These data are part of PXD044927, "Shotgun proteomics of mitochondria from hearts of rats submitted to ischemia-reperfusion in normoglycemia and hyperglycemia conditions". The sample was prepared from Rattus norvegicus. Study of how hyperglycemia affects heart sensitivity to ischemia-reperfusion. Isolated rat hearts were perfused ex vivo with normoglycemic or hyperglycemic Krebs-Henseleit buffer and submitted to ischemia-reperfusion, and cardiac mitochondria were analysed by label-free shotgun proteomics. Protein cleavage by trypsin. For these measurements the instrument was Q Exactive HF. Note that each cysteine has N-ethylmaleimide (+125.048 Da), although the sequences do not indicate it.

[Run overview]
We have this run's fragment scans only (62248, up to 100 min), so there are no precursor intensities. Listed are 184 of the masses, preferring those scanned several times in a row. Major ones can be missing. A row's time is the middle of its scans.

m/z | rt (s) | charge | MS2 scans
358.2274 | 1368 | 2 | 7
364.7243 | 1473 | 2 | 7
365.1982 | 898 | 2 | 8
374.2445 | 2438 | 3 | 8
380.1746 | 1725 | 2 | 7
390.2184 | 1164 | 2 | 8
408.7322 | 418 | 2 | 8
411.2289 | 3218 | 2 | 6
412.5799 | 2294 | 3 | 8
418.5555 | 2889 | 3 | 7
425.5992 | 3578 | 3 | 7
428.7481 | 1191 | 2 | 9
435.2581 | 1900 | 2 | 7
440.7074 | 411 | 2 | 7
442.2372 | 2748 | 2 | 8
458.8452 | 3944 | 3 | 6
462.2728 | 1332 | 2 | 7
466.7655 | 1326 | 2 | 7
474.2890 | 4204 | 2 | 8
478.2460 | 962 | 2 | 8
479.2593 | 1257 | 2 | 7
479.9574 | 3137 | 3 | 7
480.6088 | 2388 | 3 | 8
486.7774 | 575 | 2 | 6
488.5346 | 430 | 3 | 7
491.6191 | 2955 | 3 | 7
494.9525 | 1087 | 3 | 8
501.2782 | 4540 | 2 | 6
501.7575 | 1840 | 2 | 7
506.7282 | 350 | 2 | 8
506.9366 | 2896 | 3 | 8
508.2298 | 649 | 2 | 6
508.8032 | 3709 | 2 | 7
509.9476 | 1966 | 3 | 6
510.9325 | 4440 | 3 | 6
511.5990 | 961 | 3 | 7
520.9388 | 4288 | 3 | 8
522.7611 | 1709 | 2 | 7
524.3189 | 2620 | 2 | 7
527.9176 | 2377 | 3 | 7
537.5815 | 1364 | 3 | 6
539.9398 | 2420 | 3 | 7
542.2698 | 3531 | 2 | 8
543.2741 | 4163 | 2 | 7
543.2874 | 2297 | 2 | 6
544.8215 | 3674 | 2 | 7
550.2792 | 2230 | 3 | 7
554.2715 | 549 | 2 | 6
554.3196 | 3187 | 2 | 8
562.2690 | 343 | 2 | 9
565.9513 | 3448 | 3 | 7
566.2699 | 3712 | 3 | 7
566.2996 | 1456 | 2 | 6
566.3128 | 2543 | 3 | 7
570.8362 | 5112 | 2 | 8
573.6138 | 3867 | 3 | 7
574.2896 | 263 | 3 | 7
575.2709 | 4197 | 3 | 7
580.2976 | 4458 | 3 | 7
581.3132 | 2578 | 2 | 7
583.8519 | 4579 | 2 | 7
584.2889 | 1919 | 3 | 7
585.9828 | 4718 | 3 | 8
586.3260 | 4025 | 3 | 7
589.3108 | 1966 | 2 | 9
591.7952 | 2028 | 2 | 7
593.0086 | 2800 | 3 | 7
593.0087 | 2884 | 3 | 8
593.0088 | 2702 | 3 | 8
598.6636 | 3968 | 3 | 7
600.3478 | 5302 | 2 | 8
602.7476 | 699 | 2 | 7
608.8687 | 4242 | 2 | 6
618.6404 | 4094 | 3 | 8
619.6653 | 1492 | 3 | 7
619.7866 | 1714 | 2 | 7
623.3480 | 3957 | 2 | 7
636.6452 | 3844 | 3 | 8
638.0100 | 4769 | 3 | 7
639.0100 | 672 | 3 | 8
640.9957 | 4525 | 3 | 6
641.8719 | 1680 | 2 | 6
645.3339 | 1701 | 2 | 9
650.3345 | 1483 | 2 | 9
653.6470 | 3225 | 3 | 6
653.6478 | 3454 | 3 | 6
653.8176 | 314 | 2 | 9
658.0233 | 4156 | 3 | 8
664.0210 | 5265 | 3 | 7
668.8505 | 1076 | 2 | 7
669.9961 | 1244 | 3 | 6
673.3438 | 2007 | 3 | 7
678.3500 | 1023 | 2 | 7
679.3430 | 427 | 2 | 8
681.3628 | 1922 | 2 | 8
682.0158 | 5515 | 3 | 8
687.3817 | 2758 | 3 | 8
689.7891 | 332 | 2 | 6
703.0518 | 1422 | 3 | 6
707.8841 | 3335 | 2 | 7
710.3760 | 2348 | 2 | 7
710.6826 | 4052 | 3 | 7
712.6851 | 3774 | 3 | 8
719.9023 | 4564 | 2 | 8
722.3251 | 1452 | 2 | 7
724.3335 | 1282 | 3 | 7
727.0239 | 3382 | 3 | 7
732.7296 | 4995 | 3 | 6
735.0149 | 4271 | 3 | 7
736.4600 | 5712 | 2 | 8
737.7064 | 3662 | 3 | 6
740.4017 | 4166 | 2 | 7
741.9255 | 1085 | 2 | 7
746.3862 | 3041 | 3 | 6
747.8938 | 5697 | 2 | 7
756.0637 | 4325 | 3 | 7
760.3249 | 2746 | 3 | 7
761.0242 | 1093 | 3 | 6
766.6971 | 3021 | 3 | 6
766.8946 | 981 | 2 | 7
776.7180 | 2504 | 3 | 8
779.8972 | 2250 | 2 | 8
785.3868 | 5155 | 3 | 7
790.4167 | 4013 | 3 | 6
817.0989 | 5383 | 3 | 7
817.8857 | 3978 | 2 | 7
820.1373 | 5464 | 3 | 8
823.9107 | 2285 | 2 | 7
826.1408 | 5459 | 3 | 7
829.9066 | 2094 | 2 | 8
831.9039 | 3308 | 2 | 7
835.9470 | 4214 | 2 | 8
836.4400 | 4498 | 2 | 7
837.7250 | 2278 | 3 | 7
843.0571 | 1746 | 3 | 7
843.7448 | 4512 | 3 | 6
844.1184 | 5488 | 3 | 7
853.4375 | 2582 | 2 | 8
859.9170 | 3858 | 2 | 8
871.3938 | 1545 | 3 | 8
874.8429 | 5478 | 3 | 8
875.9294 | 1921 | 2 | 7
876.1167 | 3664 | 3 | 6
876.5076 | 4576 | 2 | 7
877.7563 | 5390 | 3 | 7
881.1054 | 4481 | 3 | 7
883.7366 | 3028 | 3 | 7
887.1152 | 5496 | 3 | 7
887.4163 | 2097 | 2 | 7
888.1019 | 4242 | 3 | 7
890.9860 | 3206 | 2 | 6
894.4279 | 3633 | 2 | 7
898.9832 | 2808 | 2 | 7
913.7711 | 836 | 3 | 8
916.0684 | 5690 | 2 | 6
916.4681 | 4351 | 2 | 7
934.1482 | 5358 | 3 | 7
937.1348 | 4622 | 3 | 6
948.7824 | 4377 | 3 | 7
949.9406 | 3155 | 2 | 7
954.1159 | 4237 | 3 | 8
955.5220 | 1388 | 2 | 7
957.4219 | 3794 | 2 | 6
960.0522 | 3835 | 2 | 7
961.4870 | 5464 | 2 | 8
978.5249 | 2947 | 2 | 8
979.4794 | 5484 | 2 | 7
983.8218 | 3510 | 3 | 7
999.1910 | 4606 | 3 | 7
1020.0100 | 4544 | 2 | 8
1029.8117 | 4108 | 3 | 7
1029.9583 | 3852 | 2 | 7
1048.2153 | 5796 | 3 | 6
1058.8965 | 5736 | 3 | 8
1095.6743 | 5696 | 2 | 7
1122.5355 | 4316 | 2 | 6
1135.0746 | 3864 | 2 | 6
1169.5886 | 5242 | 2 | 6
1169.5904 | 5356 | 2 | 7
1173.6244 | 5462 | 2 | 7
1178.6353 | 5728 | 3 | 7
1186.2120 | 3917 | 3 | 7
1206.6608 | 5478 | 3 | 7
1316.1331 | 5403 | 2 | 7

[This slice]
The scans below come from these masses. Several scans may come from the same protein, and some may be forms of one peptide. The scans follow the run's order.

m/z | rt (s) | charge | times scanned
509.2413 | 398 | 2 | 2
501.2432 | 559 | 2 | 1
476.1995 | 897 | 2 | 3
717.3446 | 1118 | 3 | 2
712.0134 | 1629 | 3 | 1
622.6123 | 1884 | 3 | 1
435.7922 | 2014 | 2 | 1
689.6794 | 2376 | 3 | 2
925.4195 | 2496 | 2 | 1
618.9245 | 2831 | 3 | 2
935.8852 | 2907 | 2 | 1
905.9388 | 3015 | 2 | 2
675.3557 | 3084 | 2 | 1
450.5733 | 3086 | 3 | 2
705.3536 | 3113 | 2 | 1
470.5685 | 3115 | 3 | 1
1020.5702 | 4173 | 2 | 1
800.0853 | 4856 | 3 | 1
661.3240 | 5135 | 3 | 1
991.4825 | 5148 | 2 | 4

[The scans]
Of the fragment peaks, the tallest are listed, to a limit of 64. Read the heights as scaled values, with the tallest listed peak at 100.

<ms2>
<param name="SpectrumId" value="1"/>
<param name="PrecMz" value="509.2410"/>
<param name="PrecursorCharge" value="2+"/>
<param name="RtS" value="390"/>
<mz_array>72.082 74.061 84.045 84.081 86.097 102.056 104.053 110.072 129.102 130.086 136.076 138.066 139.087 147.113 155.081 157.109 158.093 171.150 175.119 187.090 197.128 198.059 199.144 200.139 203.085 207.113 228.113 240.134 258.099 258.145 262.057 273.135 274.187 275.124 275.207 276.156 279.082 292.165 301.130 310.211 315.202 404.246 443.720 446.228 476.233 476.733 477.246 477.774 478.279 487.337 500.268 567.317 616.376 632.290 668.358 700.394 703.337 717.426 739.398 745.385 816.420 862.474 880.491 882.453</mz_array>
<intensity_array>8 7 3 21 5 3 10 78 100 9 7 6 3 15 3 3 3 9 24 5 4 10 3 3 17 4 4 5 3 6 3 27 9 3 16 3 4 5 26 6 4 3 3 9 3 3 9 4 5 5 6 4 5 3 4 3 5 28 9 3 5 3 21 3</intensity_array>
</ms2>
ID: MM[Oxidation]ATYKEK
Confidence: medium
Other possibilities: M[Oxidation]MATYKEK - very low
Positional isomers that this scan does not fully resolve.
Assignments under the best match: 74.061: T immonium; 84.045: E-H2O immonium; 84.081: K-NH3 immonium; 102.056: E immonium; 104.053: M immonium; 129.102: y1-H2O+; 130.086: y1-NH3+; 136.076: Y immonium; 147.113: y1+; 258.145: y2-H2O+; 276.156: y2+; 279.082: b2+; 404.246: y3+; 443.720: y7++; 567.317: y4+; 668.358: y5+; 739.398: y6+
Likely co-fragmented peptide: HYTEAIKR (2+, m/z 509.28): 175.119: y1+; 301.130: b2+; 487.337: y4+; 616.376: y5+; 717.426: y6+; 880.491: y7+

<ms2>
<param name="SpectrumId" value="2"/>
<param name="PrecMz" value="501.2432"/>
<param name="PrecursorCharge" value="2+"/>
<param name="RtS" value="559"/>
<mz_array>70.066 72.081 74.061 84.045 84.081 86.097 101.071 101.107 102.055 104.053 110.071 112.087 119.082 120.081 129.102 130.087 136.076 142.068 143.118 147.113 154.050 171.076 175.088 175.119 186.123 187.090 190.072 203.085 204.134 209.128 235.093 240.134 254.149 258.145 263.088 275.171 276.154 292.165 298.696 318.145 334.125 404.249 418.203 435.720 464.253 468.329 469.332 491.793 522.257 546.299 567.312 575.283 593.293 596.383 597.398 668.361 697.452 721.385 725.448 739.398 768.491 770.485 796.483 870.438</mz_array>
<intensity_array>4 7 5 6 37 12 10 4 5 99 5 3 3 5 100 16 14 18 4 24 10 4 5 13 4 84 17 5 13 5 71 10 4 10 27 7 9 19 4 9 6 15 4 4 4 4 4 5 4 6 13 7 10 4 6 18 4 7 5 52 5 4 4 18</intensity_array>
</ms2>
ID: MMATYKEK
Confidence: high
Other possibilities: -
Assignments: 74.061: T immonium; 84.045: E-H2O immonium; 84.081: K-NH3 immonium; 101.107: K immonium; 102.055: E immonium; 104.053: M immonium; 129.102: y1-H2O+; 130.087: y1-NH3+; 136.076: Y immonium; 147.113: y1+; 175.088: internal MA-CO; 203.085: internal MA; 235.093: a2+; 258.145: y2-H2O+; 263.088: b2+; 276.154: y2+; 292.165: internal YK; 334.125: b3+; 404.249: y3+; 435.720: y7++; 464.253: internal ATYK; 522.257: internal TYKE; 567.312: y4+; 668.361: y5+; 721.385: y6-H2O+; 739.398: y6+; 870.438: y7+

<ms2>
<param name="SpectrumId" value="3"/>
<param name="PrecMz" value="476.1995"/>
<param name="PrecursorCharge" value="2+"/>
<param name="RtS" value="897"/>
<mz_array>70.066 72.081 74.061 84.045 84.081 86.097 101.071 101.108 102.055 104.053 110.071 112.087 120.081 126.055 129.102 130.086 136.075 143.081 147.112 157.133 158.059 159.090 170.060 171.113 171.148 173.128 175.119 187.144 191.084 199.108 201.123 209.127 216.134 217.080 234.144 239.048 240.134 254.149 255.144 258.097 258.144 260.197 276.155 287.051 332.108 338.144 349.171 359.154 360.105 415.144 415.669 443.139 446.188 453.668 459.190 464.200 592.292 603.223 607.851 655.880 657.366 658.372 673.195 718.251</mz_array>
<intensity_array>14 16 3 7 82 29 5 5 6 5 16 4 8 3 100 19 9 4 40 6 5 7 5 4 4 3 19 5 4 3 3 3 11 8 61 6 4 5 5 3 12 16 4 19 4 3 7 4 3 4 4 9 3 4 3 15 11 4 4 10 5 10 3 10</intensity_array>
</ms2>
ID: CMKDDSK
Confidence: high
Other possibilities: -
Assignments: 84.081: K-NH3 immonium; 101.108: K immonium; 104.053: M immonium; 129.102: y1-H2O+; 130.086: y1-NH3+; 147.112: y1+; 216.134: y2-H2O+; 234.144: y2+; 332.108: a2+; 349.171: y3+; 359.154: internal KDD; 360.105: b2+; 446.188: y4-H2O+; 464.200: y4+; 592.292: y5+; 603.223: b4+; 718.251: b5+

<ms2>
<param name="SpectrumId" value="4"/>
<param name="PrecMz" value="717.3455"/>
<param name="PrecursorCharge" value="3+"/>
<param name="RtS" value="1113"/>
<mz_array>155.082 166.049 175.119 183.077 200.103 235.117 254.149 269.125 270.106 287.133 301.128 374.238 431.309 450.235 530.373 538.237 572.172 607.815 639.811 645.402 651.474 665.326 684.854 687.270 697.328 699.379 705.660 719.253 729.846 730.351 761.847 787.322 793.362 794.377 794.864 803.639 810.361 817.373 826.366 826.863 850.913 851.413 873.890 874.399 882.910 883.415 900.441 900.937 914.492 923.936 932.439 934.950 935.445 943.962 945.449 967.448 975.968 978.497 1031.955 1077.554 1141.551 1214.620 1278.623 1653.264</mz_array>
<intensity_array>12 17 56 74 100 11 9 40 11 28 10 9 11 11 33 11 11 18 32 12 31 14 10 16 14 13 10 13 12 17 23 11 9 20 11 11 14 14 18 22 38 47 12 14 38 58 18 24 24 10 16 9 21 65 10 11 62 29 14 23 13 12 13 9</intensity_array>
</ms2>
ID: AQSVLEEDHYGM[Oxidation]EDVKKR
Confidence: high
Other possibilities: -
Assignments: 175.119: y1+; 183.077: b2-NH3+; 200.103: b2+; 269.125: b3-H2O+; 270.106: b3-NH3+; 287.133: b3+; 301.128: internal HY; 431.309: y3+; 530.373: y4+; 607.815: y10-CH4SO++; 639.811: y10++; 645.402: y5+; 665.326: y11-CH4SO++; 697.328: y11++; 729.846: y12-CH4SO++; 730.351: y12-CH4SO++ M+1; 761.847: y12++; 817.373: y13-H2O++; 826.366: y13++; 826.863: y13++ M+1; 850.913: y14-CH4SO++; 851.413: y14-CH4SO++ M+1; 873.890: y14-H2O++; 874.399: y14-NH3++; 882.910: y14++; 883.415: y14++ M+1; 900.441: y15-CH4SO++; 900.937: y15-CH4SO++ M+1; 923.936: y15-NH3++; 932.439: y15++; 943.962: y16-CH4SO++; 967.448: y16-NH3++; 975.968: y16++; 978.497: y8+; 1141.551: y9+; 1214.620: y10-CH4SO+; 1278.623: y10+

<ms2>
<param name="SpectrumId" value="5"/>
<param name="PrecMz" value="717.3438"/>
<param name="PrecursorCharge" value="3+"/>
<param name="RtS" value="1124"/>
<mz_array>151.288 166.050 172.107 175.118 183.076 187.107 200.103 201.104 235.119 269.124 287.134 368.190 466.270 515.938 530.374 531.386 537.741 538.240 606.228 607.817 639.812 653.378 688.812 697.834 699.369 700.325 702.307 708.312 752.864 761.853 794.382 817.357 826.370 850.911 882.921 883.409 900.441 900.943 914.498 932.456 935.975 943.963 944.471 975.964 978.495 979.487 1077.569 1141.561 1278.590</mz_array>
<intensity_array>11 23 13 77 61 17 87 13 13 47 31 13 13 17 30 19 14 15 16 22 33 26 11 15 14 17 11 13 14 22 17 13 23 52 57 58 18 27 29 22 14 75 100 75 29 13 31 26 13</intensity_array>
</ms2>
The same precursor as scan 4 and at about the same time. The peaks in common include that scan's y8+, y9+, y10++, y12++, y13++, y14++, y15++ and y16++.
ID: AQSVLEEDHYGM[Oxidation]EDVKKR
Confidence: high
Other possibilities: -
Assignments: 172.107: a2+; 175.118: y1+; 183.076: b2-NH3+; 187.107: internal SV; 200.103: b2+; 201.104: b2+ M+1; 269.124: b3-H2O+; 287.134: b3+; 368.190: b4-H2O+; 530.374: y4+; 607.817: y10-CH4SO++; 639.812: y10++; 688.812: y11-NH3++; 761.853: y12++; 817.357: y13-H2O++; 826.370: y13++; 850.911: y14-CH4SO++; 882.921: y14++; 900.441: y15-CH4SO++; 900.943: y15-CH4SO++ M+1; 914.498: y8-CH4SO+; 932.456: y15++; 943.963: y16-CH4SO++; 944.471: y16-CH4SO++ M+1; 975.964: y16++; 978.495: y8+; 1077.569: y9-CH4SO+; 1141.561: y9+

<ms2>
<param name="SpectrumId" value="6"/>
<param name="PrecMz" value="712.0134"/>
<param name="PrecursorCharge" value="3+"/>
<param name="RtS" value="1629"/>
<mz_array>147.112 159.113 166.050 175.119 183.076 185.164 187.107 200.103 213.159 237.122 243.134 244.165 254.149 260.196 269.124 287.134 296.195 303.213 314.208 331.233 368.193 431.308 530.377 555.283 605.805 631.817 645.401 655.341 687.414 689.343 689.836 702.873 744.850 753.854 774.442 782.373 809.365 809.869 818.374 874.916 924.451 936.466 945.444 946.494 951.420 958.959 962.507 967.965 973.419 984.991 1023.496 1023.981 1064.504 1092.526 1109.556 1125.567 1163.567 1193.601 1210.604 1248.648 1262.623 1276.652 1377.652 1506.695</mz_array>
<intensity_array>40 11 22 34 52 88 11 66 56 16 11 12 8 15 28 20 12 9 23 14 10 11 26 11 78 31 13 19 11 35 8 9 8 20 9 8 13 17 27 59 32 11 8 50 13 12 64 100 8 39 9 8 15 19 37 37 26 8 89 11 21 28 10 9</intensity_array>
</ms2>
Against scan 5, the neutral mass is about 15.99 Da lighter. Shared peaks include that scan's b2+, b3+, y1+ and y4+. Moved by the same mass, divided by the ion's charge: scan 5's y8+ to 962.507, y9+ to 1125.567, y10++ to 631.817, y12++ to 753.854, y13++ to 818.374.
ID: AQSVLEEDHYGMEDVKKR
Confidence: high
Other possibilities: -
Assignments: 159.113: internal SV-CO; 175.119: y1+; 183.076: b2-NH3+; 185.164: internal VL-CO; 187.107: internal SV; 200.103: b2+; 213.159: internal VL; 243.134: internal LE; 269.124: b3-H2O+; 287.134: b3+; 303.213: y2+; 368.193: b4-H2O+; 431.308: y3+; 530.377: y4+; 631.817: y10++; 645.401: y5+; 744.850: y12-H2O++; 753.854: y12++; 774.442: y6+; 809.365: y13-H2O++; 809.869: y13-NH3++; 818.374: y13++; 874.916: y14++; 924.451: y15++; 958.959: y16-H2O++; 962.507: y8+; 967.965: y16++; 1125.567: y9+; 1262.623: y10+; 1377.652: y11+; 1506.695: y12+

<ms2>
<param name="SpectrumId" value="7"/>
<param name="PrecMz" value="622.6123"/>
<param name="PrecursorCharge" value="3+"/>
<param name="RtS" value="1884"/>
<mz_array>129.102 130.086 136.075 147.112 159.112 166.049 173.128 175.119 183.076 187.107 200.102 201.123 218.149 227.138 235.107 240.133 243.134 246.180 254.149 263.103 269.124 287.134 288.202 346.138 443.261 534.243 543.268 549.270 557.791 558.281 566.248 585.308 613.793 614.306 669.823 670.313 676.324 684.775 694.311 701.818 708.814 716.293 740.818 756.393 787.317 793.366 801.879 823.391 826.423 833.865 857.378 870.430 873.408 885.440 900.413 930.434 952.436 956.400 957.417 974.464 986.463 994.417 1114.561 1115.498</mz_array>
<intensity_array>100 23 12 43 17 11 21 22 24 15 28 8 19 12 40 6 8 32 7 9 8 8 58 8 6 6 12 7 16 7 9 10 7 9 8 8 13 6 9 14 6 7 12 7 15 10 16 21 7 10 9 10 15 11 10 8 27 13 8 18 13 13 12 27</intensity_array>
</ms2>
Compared with scan 5, the neutral mass is about 284.19 Da lighter. Shared peaks include scan 5's b2+ and b3+. Moved by the same mass, divided by the ion's charge: that scan's y4+ to 246.180 (y2+ here), y8+ to 694.311 (y6+ here), y14++ to 740.818 (y12++ here), y16++ to 833.865 (y14++ here).
ID: AQSVLEEDHYGM[Oxidation]EDVK
Confidence: high
Other possibilities: -
Assignments: 129.102: y1-H2O+; 130.086: y1-NH3+; 136.075: Y immonium; 147.112: y1+; 183.076: b2-NH3+; 200.102: b2+; 246.180: y2+; 269.124: b3-H2O+; 287.134: b3+; 694.311: y6+; 708.814: y12-CH4SO++; 740.818: y12++; 793.366: y7-CH4SO+; 833.865: y14++; 930.434: y8-CH4SO+; 994.417: y8+
Likely co-fragmented peptide: KYEFGESDLR (2+, m/z 622.30): 175.119: y1+; 288.202: y2+; 676.324: y6+; 823.391: y7+; 952.436: y8+; 956.400: b8+; 1115.498: y9+

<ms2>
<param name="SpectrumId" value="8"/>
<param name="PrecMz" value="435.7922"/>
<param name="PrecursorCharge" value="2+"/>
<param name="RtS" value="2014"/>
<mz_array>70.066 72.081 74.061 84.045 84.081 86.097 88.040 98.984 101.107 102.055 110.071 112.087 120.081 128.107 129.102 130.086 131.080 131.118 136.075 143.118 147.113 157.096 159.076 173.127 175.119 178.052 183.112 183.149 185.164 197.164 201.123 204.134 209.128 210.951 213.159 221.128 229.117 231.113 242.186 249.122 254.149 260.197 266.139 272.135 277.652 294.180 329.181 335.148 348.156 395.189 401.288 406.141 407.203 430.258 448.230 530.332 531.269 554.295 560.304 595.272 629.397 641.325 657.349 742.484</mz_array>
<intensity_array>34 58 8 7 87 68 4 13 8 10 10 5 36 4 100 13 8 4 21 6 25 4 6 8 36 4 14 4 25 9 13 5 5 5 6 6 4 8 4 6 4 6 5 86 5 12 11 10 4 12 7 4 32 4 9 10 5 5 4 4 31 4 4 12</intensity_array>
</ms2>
ID: KLVELLR
Confidence: medium
Other possibilities: -
Assignments: 72.081: V immonium; 84.045: E-H2O immonium; 84.081: K-NH3 immonium; 86.097: L/I immonium; 101.107: a1+; 102.055: E immonium; 112.087: R-NH3 immonium; 175.119: y1+; 242.186: b2+; 401.288: y3+; 530.332: y4+; 629.397: y5+; 742.484: y6+

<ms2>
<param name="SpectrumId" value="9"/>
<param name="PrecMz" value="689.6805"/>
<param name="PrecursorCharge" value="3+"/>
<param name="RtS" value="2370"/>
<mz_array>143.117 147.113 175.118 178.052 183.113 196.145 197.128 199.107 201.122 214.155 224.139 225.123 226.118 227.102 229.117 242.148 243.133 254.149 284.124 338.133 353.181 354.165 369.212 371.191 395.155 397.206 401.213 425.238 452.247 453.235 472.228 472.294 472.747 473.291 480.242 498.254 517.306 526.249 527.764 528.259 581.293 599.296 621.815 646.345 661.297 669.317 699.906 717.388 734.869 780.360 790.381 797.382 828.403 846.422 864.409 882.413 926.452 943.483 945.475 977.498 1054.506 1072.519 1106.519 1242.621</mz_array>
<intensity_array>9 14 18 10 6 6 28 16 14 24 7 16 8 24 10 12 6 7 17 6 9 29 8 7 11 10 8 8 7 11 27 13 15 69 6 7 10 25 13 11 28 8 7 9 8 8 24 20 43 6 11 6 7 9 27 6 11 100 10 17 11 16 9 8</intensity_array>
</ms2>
ID: QLEVEPEGLEPEAENKQK
Confidence: high
Other possibilities: -
Assignments: 147.113: y1+; 199.107: internal EP-CO; 201.122: internal EV-CO; 214.155: a2+; 224.139: b2-H2O+; 225.123: b2-NH3+; 227.102: internal EP; 229.117: internal EV; 242.148: b2+; 243.133: internal LE; 284.124: internal PEG; 353.181: b3-H2O+; 354.165: b3-NH3+; 371.191: b3+; 397.206: internal PEGL; 452.247: b4-H2O+; 453.235: b4-NH3+; 517.306: y4+; 526.249: internal PEGLE; 527.764: y9-H2O++; 528.259: y9-NH3++; 581.293: b5-H2O+; 599.296: b5+; 621.815: y11++; 646.345: y5+; 669.317: internal PEAENK; 717.388: y6+; 734.869: y13++; 790.381: y14-H2O++; 828.403: y7-H2O+; 846.422: y7+; 864.409: b8-H2O+; 882.413: b8+; 926.452: y8-NH3+; 943.483: y8+; 977.498: b9-H2O+; 1054.506: y9-H2O+; 1072.519: y9+; 1106.519: b10-H2O+; 1242.621: y11+

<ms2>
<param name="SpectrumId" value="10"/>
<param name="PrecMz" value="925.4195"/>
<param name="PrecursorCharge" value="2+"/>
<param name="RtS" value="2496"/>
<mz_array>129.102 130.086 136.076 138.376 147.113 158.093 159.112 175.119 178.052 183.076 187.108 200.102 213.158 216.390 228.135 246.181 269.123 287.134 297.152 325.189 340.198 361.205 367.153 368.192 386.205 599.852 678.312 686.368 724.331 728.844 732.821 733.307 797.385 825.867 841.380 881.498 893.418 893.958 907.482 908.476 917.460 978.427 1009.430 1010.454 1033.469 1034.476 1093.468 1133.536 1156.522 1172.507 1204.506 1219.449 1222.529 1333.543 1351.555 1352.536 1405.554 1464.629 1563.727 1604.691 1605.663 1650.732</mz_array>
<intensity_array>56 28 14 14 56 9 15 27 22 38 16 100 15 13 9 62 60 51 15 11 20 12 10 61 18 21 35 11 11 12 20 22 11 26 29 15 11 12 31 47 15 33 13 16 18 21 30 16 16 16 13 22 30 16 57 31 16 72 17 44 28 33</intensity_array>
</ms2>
Compared with scan 7, this peptide measures about 15.99 Da lighter. Recurring here: scan 7's b2+, b3+, y1+ and y2+. Moved by the same mass, divided by the ion's charge: scan 7's y6+ to 678.312, y8+ to 978.427, y12++ to 732.821, y14++ to 825.867.
ID: AQSVLEEDHYGMEDVK
Confidence: high
Other possibilities: -
Assignments: 129.102: y1-H2O+; 130.086: y1-NH3+; 136.076: Y immonium; 147.113: y1+; 159.112: internal SV-CO; 183.076: b2-NH3+; 187.108: internal SV; 200.102: b2+; 213.158: internal VL; 246.181: y2+; 269.123: b3-H2O+; 287.134: b3+; 361.205: y3+; 368.192: b4-H2O+; 386.205: b4+; 678.312: y6+; 732.821: y12++; 825.867: y14++; 841.380: y7+; 978.427: y8+; 1093.468: y9+; 1172.507: b10+; 1204.506: y10-H2O+; 1222.529: y10+; 1333.543: y11-H2O+; 1351.555: y11+; 1464.629: y12+; 1563.727: y13+; 1650.732: y14+

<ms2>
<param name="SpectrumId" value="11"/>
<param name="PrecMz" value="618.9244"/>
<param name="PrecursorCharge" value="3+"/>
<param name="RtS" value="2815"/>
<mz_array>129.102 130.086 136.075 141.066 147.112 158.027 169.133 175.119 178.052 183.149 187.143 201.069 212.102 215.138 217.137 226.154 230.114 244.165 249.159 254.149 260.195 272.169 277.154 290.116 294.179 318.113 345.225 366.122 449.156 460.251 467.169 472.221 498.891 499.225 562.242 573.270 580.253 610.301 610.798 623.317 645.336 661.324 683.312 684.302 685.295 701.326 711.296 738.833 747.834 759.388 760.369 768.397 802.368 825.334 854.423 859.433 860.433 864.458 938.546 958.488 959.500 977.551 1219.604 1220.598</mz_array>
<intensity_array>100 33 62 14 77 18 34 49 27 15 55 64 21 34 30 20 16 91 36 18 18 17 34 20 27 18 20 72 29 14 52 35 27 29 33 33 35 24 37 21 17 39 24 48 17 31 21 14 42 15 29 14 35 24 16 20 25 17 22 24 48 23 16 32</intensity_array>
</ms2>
ID: CHTIMNCTQTCPK
Confidence: high
Other possibilities: -
Assignments: 129.102: y1-H2O+; 130.086: y1-NH3+; 147.112: y1+; 201.069: a1+; 226.154: y2-H2O+; 244.165: y2+; 366.122: b2+; 449.156: b3-H2O+; 467.169: b3+; 472.221: y3+; 562.242: b4-H2O+; 573.270: y4+; 580.253: b4+; 683.312: y5-H2O+; 684.302: y5-NH3+; 701.326: y5+; 711.296: b5+; 802.368: y6+; 825.334: b6+

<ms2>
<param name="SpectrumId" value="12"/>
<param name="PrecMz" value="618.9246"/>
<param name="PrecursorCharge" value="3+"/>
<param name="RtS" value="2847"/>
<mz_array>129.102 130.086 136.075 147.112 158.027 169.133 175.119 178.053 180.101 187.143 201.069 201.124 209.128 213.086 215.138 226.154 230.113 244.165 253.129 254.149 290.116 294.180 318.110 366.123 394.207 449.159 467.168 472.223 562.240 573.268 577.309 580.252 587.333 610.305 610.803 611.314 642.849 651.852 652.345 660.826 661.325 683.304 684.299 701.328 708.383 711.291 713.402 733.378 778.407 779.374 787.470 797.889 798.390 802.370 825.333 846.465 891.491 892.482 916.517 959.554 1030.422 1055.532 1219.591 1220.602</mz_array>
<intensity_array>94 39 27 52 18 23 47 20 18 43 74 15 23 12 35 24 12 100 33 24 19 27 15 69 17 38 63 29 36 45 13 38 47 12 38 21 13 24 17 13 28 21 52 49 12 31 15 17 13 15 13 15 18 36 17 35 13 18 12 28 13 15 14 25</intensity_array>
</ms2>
The same precursor as scan 11. The peaks in common include scan 11's b5+, b6+, y1+, y2+, y3+, y4+, y5+ and y6+.
ID: CHTIMNCTQTCPK
Confidence: high
Other possibilities: -
Assignments: 129.102: y1-H2O+; 130.086: y1-NH3+; 147.112: y1+; 187.143: internal TI-CO; 201.069: a1+; 215.138: internal TI; 226.154: y2-H2O+; 230.113: internal TQ; 244.165: y2+; 366.123: b2+; 449.159: b3-H2O+; 467.168: b3+; 472.223: y3+; 562.240: b4-H2O+; 573.268: y4+; 580.252: b4+; 684.299: y5-NH3+; 701.328: y5+; 711.291: b5+; 802.370: y6+; 825.333: b6+; 1030.422: y7+

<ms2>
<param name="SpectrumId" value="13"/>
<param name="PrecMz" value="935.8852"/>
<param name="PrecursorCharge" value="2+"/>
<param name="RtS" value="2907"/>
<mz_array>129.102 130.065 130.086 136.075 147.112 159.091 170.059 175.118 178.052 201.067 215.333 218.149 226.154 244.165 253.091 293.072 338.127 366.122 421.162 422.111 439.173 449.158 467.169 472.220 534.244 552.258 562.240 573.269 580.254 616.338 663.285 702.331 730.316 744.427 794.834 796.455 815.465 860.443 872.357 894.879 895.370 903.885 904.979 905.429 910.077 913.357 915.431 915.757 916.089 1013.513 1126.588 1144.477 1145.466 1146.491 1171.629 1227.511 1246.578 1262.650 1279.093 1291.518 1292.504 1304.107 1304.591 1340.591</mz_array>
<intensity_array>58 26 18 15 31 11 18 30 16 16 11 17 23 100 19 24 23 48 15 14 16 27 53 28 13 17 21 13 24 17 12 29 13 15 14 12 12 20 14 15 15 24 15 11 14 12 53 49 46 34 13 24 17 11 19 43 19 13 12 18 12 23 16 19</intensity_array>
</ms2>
Relative to scan 12, this peptide measures about 16.00 Da heavier. Recurring here: scan 12's b2+, b3+, b4+, y1+, y2+, y3+ and y4+.
ID: CHTIM[Oxidation]NCTQTCPK
Confidence: high
Other possibilities: -
Assignments: 129.102: y1-H2O+; 130.086: y1-NH3+; 147.112: y1+; 201.067: a1+; 226.154: y2-H2O+; 244.165: y2+; 338.127: a2+; 366.122: b2+; 439.173: a3+; 449.158: b3-H2O+; 467.169: b3+; 472.220: y3+; 552.258: a4+; 562.240: b4-H2O+; 573.269: y4+; 580.254: b4+; 903.885: prec-CH4SO++; 1144.477: y8+; 1227.511: y9-CH4SO+; 1291.518: y9+; 1340.591: y10-CH4SO+

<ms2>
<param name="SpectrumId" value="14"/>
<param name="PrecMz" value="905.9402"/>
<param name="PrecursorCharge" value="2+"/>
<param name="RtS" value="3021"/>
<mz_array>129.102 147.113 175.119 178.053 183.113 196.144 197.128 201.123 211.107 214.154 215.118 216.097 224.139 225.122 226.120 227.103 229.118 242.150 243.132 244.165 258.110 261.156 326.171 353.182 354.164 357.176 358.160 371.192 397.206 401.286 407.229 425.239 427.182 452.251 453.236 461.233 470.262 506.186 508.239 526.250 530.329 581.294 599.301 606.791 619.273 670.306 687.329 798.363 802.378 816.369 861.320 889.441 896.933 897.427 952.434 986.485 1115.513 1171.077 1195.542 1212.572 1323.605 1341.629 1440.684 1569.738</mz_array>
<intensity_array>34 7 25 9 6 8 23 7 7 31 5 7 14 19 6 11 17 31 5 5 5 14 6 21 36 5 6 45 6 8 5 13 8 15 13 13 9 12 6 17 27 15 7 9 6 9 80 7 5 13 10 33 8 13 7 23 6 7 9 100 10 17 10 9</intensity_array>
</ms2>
Against scan 9, this peptide measures about 256.15 Da lighter. Shared peaks include scan 9's b2+, b3+, b5+ and y1+. Moved by the same mass: that scan's y4+ to 261.156 (y2+ here), y6+ to 461.233 (y4+ here), y8+ to 687.329 (y6+ here), y9+ to 816.369 (y7+ here), y11+ to 986.485 (y9+ here).
ID: QLEVEPEGLEPEAENK
Confidence: high
Other possibilities: -
Assignments: 129.102: y1-H2O+; 147.113: y1+; 201.123: internal EV-CO; 211.107: internal EV-H2O; 214.154: a2+; 224.139: b2-H2O+; 225.122: b2-NH3+; 227.103: internal EP; 229.118: internal EV; 242.150: b2+; 243.132: internal LE; 261.156: y2+; 326.171: internal VEP; 353.182: b3-H2O+; 354.164: b3-NH3+; 358.160: internal EVE; 371.192: b3+; 397.206: internal PEGL; 427.182: internal EPEA; 452.251: b4-H2O+; 453.236: b4-NH3+; 461.233: y4+; 470.262: b4+; 526.250: internal PEGLE; 581.294: b5-H2O+; 599.301: b5+; 606.791: y11++; 670.306: y6-NH3+; 687.329: y6+; 798.363: y7-H2O+; 816.369: y7+; 896.933: prec-H2O++; 897.427: prec-NH3++; 986.485: y9+; 1115.513: y10+; 1195.542: y11-NH3+; 1212.572: y11+; 1323.605: y12-H2O+; 1341.629: y12+; 1440.684: y13+; 1569.738: y14+

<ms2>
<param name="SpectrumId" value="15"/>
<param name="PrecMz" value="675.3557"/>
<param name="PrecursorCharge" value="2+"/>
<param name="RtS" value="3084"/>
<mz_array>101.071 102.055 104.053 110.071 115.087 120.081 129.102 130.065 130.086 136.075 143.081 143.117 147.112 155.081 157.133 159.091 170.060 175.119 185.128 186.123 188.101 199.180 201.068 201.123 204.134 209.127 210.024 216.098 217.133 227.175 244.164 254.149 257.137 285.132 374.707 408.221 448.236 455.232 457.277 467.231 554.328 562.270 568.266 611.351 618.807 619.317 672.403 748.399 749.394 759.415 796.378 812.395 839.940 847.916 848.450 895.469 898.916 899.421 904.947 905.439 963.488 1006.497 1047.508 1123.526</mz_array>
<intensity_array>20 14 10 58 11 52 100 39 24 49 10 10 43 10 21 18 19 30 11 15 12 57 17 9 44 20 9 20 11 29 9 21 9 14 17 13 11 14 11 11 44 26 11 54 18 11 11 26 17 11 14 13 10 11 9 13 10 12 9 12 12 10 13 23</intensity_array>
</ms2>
ID: ILCFHGPPGVGK
Confidence: high
Other possibilities: -
Assignments: 110.071: H immonium; 120.081: F immonium; 129.102: y1-H2O+; 130.086: y1-NH3+; 147.112: y1+; 155.081: internal GP; 186.123: y2-H2O+; 199.180: a2+; 204.134: y2+; 227.175: b2+; 254.149: internal PGV; 257.137: internal FH-CO; 285.132: internal FH; 374.707: y8++; 408.221: internal PPGVG; 448.236: y9++; 455.232: b3+; 457.277: y5+; 554.328: y6+; 562.270: y10++; 611.351: y7+; 618.807: y11++; 748.399: y8+; 796.378: b6+; 895.469: y9+; 1047.508: b9+; 1123.526: y10+

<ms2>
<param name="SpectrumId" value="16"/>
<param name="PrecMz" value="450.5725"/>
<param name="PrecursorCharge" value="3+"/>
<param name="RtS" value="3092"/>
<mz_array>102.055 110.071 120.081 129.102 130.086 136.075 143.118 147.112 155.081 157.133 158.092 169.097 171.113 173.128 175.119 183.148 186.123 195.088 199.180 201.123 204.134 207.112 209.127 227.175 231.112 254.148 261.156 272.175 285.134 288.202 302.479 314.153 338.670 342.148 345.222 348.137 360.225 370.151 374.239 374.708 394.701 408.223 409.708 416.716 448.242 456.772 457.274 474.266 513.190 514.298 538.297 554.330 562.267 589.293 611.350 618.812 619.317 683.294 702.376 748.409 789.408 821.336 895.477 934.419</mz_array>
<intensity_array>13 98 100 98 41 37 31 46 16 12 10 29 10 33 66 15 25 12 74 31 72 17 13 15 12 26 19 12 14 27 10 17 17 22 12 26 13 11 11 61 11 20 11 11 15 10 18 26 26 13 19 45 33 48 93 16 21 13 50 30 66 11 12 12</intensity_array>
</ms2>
The same neutral mass as scan 15, in a different charge state and at about the same time. Shared peaks include that scan's y6+, y7+, y8+, y8++, y9+, y9++, y10++ and y11++.
ID: ILCFHGPPGVGK
Confidence: high
Other possibilities: -
Assignments: 110.071: H immonium; 120.081: F immonium; 129.102: y1-H2O+; 130.086: y1-NH3+; 147.112: y1+; 155.081: internal GP; 186.123: y2-H2O+; 195.088: internal HG; 199.180: a2+; 204.134: y2+; 227.175: b2+; 254.148: internal PGV; 285.134: internal FH; 314.153: internal LC-CO; 342.148: internal LC; 360.225: y4+; 374.708: y8++; 408.223: internal PPGVG; 448.242: y9++; 457.274: y5+; 513.190: internal CFH; 554.330: y6+; 562.267: y10++; 611.350: y7+; 618.812: y11++; 619.317: y11++ M+1; 748.409: y8+; 895.477: y9+

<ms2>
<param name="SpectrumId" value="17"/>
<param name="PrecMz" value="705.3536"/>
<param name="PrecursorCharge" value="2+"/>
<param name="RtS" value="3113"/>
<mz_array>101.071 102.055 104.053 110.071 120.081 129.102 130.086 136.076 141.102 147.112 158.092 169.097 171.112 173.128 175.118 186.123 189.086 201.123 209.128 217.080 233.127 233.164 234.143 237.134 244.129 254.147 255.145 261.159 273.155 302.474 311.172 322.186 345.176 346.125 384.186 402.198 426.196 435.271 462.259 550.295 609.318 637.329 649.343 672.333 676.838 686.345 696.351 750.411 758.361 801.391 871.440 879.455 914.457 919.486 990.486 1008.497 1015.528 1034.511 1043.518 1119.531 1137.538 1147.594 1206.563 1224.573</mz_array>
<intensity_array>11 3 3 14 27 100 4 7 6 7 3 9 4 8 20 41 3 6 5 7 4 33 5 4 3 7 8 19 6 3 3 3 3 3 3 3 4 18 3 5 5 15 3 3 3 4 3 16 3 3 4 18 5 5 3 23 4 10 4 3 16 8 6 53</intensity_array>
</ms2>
ID: GKSEEELSDLFR
Confidence: fairly high
Other possibilities: -
Assignments: 102.055: E immonium; 120.081: F immonium; 158.092: y1-NH3+; 169.097: b2-NH3+; 173.128: internal LS-CO; 175.118: y1+; 186.123: b2+; 189.086: internal SE-CO; 201.123: internal LS; 217.080: internal SE; 233.164: internal LF-CO; 255.145: b3-H2O+; 261.159: internal LF; 273.155: b3+; 322.186: y2+; 345.176: internal KSE; 346.125: internal SEE; 384.186: b4-H2O+; 402.198: b4+; 435.271: y3+; 550.295: y4+; 637.329: y5+; 676.838: y11++; 750.411: y6+; 879.455: y7+; 990.486: y8-H2O+; 1008.497: y8+; 1119.531: y9-H2O+; 1137.538: y9+; 1206.563: y10-H2O+; 1224.573: y10+

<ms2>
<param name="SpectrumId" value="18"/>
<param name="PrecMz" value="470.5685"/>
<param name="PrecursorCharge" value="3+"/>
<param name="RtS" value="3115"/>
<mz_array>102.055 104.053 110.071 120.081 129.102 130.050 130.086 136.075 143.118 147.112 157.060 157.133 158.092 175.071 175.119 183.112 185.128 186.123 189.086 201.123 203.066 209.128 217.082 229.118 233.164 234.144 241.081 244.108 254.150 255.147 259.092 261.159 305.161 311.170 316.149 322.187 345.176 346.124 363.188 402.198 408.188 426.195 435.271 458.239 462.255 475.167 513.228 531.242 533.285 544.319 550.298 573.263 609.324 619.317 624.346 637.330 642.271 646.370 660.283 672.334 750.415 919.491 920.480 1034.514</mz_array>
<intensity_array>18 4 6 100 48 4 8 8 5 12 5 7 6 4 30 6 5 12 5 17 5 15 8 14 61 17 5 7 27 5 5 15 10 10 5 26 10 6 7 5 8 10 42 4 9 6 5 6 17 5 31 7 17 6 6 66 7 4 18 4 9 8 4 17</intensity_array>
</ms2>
Same neutral mass as scan 17, in a different charge state and at about the same time. The peaks in common include scan 17's b2+, b4+, y1+, y2+, y3+, y4+, y5+ and y6+.
ID: GKSEEELSDLFR
Confidence: high
Other possibilities: -
Assignments: 102.055: E immonium; 120.081: F immonium; 158.092: y1-NH3+; 175.071: internal SD-CO; 175.119: y1+; 183.112: internal LS-H2O; 186.123: b2+; 189.086: internal SE-CO; 201.123: internal LS; 203.066: internal SD; 217.082: internal SE; 229.118: internal DL; 233.164: internal LF-CO; 241.081: internal EE-H2O; 255.147: b3-H2O+; 259.092: internal EE; 261.159: internal LF; 305.161: y2-NH3+; 316.149: internal LSD; 322.187: y2+; 345.176: internal KSE; 346.124: internal SEE; 402.198: b4+; 435.271: y3+; 475.167: internal SEEE; 513.228: b5-H2O+; 531.242: b5+; 550.298: y4+; 619.317: y5-H2O+; 637.330: y5+; 642.271: b6-H2O+; 660.283: b6+; 750.415: y6+

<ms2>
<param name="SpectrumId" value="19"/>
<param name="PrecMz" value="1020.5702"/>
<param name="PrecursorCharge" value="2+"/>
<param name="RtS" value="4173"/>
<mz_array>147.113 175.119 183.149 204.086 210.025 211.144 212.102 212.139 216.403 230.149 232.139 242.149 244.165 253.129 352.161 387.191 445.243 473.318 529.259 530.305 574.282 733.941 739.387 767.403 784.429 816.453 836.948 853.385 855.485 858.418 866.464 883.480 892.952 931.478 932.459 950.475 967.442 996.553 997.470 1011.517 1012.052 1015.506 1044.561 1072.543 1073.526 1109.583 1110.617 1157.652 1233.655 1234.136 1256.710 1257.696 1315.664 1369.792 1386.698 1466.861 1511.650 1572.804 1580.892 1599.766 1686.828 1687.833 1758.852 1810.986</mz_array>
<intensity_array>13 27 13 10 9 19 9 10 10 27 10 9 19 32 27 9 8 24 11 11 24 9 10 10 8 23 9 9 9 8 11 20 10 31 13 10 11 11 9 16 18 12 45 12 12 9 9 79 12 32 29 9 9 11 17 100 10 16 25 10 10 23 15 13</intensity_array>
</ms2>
ID: TKTENPLVLIDEVDKIGR
Confidence: high
Other possibilities: -
Assignments: 175.119: y1+; 183.149: internal PL-CO; 211.144: internal PL; 212.102: internal NP; 212.139: b2-H2O+; 230.149: b2+; 232.139: y2+; 473.318: y4+; 574.282: b5+; 733.941: y13++; 767.403: b7-NH3+; 784.429: b7+; 816.453: y7+; 855.485: y15++; 866.464: b8-NH3+; 883.480: b8+; 931.478: y8+; 996.553: b9+; 1012.052: prec-NH3++; 1044.561: y9+; 1157.652: y10+; 1256.710: y11+; 1369.792: y12+; 1466.861: y13+; 1580.892: y14+; 1810.986: y16+

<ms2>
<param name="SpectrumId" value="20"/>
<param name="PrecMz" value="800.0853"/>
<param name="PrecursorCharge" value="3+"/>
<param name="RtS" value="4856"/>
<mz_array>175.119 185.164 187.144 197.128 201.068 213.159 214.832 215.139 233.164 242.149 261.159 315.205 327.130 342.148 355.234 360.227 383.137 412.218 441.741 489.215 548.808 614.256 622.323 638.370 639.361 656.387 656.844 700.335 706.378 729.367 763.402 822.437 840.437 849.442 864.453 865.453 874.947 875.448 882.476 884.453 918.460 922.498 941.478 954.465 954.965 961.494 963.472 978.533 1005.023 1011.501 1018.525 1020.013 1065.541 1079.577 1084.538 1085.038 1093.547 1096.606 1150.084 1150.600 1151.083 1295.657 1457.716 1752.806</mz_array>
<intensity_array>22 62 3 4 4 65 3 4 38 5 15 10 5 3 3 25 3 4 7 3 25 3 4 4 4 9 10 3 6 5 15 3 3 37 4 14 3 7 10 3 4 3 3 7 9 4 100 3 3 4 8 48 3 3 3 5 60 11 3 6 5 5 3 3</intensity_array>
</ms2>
ID: VLFICTANVTDTIPEPLRDR
Confidence: high
Other possibilities: -
Assignments: 175.119: y1+; 185.164: a2+; 187.144: internal TI-CO; 197.128: internal TI-H2O; 213.159: b2+; 215.139: internal TI; 233.164: internal LF-CO; 261.159: internal LF; 342.148: internal IC; 360.227: b3+; 441.741: y7++; 489.215: internal FIC; 548.808: y9++; 638.370: y5-H2O+; 639.361: y5-NH3+; 656.387: y5+; 656.844: y11++; 706.378: y12++; 729.367: y18+++; 763.402: y13++; 840.437: y15-H2O++; 849.442: y15++; 865.453: y7-NH3+; 882.476: y7+; 954.465: y16-H2O++; 954.965: y16-NH3++; 963.472: y16++; 978.533: y8-NH3+; 1011.501: y17-NH3++; 1020.013: y17++; 1079.577: y9-NH3+; 1084.538: y18-H2O++; 1085.038: y18-NH3++; 1093.547: y18++; 1096.606: y9+; 1150.084: y19++; 1295.657: y11-NH3+

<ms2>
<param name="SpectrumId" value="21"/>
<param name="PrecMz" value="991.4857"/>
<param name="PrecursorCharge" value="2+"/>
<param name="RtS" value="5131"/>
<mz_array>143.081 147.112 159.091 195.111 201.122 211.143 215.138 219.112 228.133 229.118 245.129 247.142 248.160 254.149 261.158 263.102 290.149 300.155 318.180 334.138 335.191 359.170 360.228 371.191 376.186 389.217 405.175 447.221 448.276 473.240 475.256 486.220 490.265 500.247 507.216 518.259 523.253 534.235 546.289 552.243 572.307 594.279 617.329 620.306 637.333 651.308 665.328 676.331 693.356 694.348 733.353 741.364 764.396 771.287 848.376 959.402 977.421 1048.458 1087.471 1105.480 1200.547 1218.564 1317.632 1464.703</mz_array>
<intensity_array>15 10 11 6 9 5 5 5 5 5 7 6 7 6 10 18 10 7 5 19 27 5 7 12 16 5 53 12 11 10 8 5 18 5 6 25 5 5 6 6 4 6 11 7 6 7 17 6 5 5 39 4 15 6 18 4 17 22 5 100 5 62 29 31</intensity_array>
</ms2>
ID: AAFDIFVLGAEDGCISTK
Confidence: high
Other possibilities: -
Assignments: 143.081: b2+; 147.112: y1+; 201.122: internal IS; 219.112: internal AF; 229.118: internal DI; 247.142: internal FV; 248.160: y2+; 261.158: internal IF; 263.102: internal FD; 290.149: b3+; 334.138: internal AFD; 335.191: y3+; 360.228: internal IFV; 371.191: internal LGAE; 376.186: internal FDI; 405.175: b4+; 447.221: internal AFDI; 448.276: y4+; 475.256: internal DIFV; 490.265: a5+; 500.247: b5-H2O+; 518.259: b5+; 523.253: internal FDIF; 637.333: a6+; 665.328: b6+; 676.331: y5+; 733.353: y6+; 764.396: b7+; 848.376: y7+; 959.402: y8-H2O+; 977.421: y8+; 1048.458: y9+; 1087.471: y10-H2O+; 1105.480: y10+; 1200.547: y11-H2O+; 1218.564: y11+; 1317.632: y12+; 1464.703: y13+

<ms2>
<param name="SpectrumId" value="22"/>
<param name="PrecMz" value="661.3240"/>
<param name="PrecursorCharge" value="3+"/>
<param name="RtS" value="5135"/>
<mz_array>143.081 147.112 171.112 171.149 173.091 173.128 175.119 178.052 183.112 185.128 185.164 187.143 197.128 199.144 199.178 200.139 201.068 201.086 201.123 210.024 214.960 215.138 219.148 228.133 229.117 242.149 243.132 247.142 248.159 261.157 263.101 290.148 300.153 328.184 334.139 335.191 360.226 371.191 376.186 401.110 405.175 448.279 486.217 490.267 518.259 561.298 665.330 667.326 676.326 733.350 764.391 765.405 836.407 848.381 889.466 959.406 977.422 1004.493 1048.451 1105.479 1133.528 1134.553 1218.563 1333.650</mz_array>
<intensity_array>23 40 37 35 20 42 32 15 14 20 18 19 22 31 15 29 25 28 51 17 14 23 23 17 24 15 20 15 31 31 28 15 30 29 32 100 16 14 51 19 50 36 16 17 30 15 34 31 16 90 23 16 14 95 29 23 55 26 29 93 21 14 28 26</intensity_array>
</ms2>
Same neutral mass as scan 21, at another charge and at about the same time. Shared peaks include that scan's y4+, y5+, y6+, y7+, y8+, y9+, y10+ and y11+.
ID: AAFDIFVLGAEDGCISTK
Confidence: high
Other possibilities: -
Assignments: 143.081: b2+; 147.112: y1+; 171.112: internal LG; 173.091: internal AE-CO; 173.128: internal IS-CO; 183.112: internal IS-H2O; 201.086: internal AE; 201.123: internal IS; 219.148: internal FV-CO; 229.117: internal DI; 242.149: internal LGA; 247.142: internal FV; 248.159: y2+; 261.157: internal IF; 263.101: internal FD; 290.148: b3+; 334.139: internal AFD; 335.191: y3+; 360.226: internal IFV; 371.191: internal LGAE; 376.186: internal FDI; 401.110: internal DGC; 405.175: b4+; 448.279: y4+; 490.267: a5+; 518.259: b5+; 665.330: b6+; 676.326: y5+; 733.350: y6+; 764.391: b7+; 848.381: y7+; 959.406: y8-H2O+; 977.422: y8+; 1048.451: y9+; 1105.479: y10+; 1218.563: y11+

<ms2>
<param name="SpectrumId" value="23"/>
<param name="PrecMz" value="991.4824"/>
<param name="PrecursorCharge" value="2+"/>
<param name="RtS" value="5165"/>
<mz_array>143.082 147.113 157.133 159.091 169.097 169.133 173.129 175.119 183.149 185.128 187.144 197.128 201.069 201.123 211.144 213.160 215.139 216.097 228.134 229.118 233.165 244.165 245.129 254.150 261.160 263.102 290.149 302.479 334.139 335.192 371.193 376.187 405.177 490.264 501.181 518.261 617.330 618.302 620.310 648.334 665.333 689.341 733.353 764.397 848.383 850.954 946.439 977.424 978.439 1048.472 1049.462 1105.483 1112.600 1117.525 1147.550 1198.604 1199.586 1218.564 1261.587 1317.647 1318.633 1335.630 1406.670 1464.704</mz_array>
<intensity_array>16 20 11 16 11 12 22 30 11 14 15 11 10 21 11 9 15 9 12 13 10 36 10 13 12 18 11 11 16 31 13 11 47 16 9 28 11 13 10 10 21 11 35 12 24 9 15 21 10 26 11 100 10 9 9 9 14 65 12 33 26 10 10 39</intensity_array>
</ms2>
Same neutral mass as scan 22, in a different charge state. Shared peaks include that scan's b7+, y1+, y3+, y6+, y7+, y8+, y10+ and y11+.
ID: AAFDIFVLGAEDGCISTK
Confidence: high
Other possibilities: -
Assignments: 143.082: b2+; 147.113: y1+; 173.129: internal IS-CO; 201.123: internal IS; 213.160: internal VL; 229.118: internal DI; 233.165: internal IF-CO; 261.160: internal IF; 263.102: internal FD; 290.149: b3+; 334.139: internal AFD; 335.192: y3+; 371.193: internal LGAE; 376.187: internal FDI; 405.177: b4+; 490.264: a5+; 518.261: b5+; 665.333: b6+; 733.353: y6+; 764.397: b7+; 848.383: y7+; 977.424: y8+; 1105.483: y10+; 1218.564: y11+; 1317.647: y12+; 1464.704: y13+

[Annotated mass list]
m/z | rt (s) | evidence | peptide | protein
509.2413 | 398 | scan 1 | MM[Oxidation]ATYKEK (site uncertain) | Sdhb
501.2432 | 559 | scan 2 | MMATYKEK | Sdhb
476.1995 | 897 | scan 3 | CMKDDSK | Tnnc1
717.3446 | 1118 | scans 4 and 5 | AQSVLEEDHYGM[Oxidation]EDVKKR | Lonp1
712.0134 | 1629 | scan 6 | AQSVLEEDHYGMEDVKKR | Lonp1
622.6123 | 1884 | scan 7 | AQSVLEEDHYGM[Oxidation]EDVK | Lonp1
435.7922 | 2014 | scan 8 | KLVELLR (uncertain) | Lonp1 (or a close relative), if the peptide is right
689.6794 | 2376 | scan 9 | QLEVEPEGLEPEAENKQK | Lonp1
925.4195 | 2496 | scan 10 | AQSVLEEDHYGMEDVK | Lonp1
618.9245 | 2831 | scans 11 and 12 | CHTIMNCTQTCPK | Sdhb
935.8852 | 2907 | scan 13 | CHTIM[Oxidation]NCTQTCPK | Sdhb
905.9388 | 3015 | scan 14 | QLEVEPEGLEPEAENK | Lonp1
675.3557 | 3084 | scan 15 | ILCFHGPPGVGK | Lonp1
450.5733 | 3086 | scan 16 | ILCFHGPPGVGK | Lonp1
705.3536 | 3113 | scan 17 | GKSEEELSDLFR | Tnnc1
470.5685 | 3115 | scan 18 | GKSEEELSDLFR | Tnnc1
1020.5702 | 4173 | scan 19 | TKTENPLVLIDEVDKIGR | Lonp1
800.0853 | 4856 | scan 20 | VLFICTANVTDTIPEPLRDR | Lonp1
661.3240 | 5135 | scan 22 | AAFDIFVLGAEDGCISTK | Tnnc1
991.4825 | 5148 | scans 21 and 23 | AAFDIFVLGAEDGCISTK | Tnnc1

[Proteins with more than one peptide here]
- Scans 1, 2, 11, 12 and 13: 2 peptides of Succinate dehydrogenase [ubiquinone] iron-sulfur subunit, mitochondrial (Sdhb, P21913). These scans cover residues 245-257 and 271-278 of its 282 residues.
- Scans 3, 17, 18, 21, 22 and 23: 3 peptides of Troponin C, slow skeletal and cardiac muscles (Tnnc1, Q4PP99). These scans cover residues 22-39 and 84-102 of its 161 residues.
- Scans 4, 5, 6, 7, 9, 10, 14, 15, 16, 19 and 20: 7 peptides of Lon protease homolog, mitochondrial (Lonp1, Q924S5). These scans cover residues 207-224, 473-490, 508-519, 570-587 and 623-642 of its 950 residues. Scan 8 may belong here too.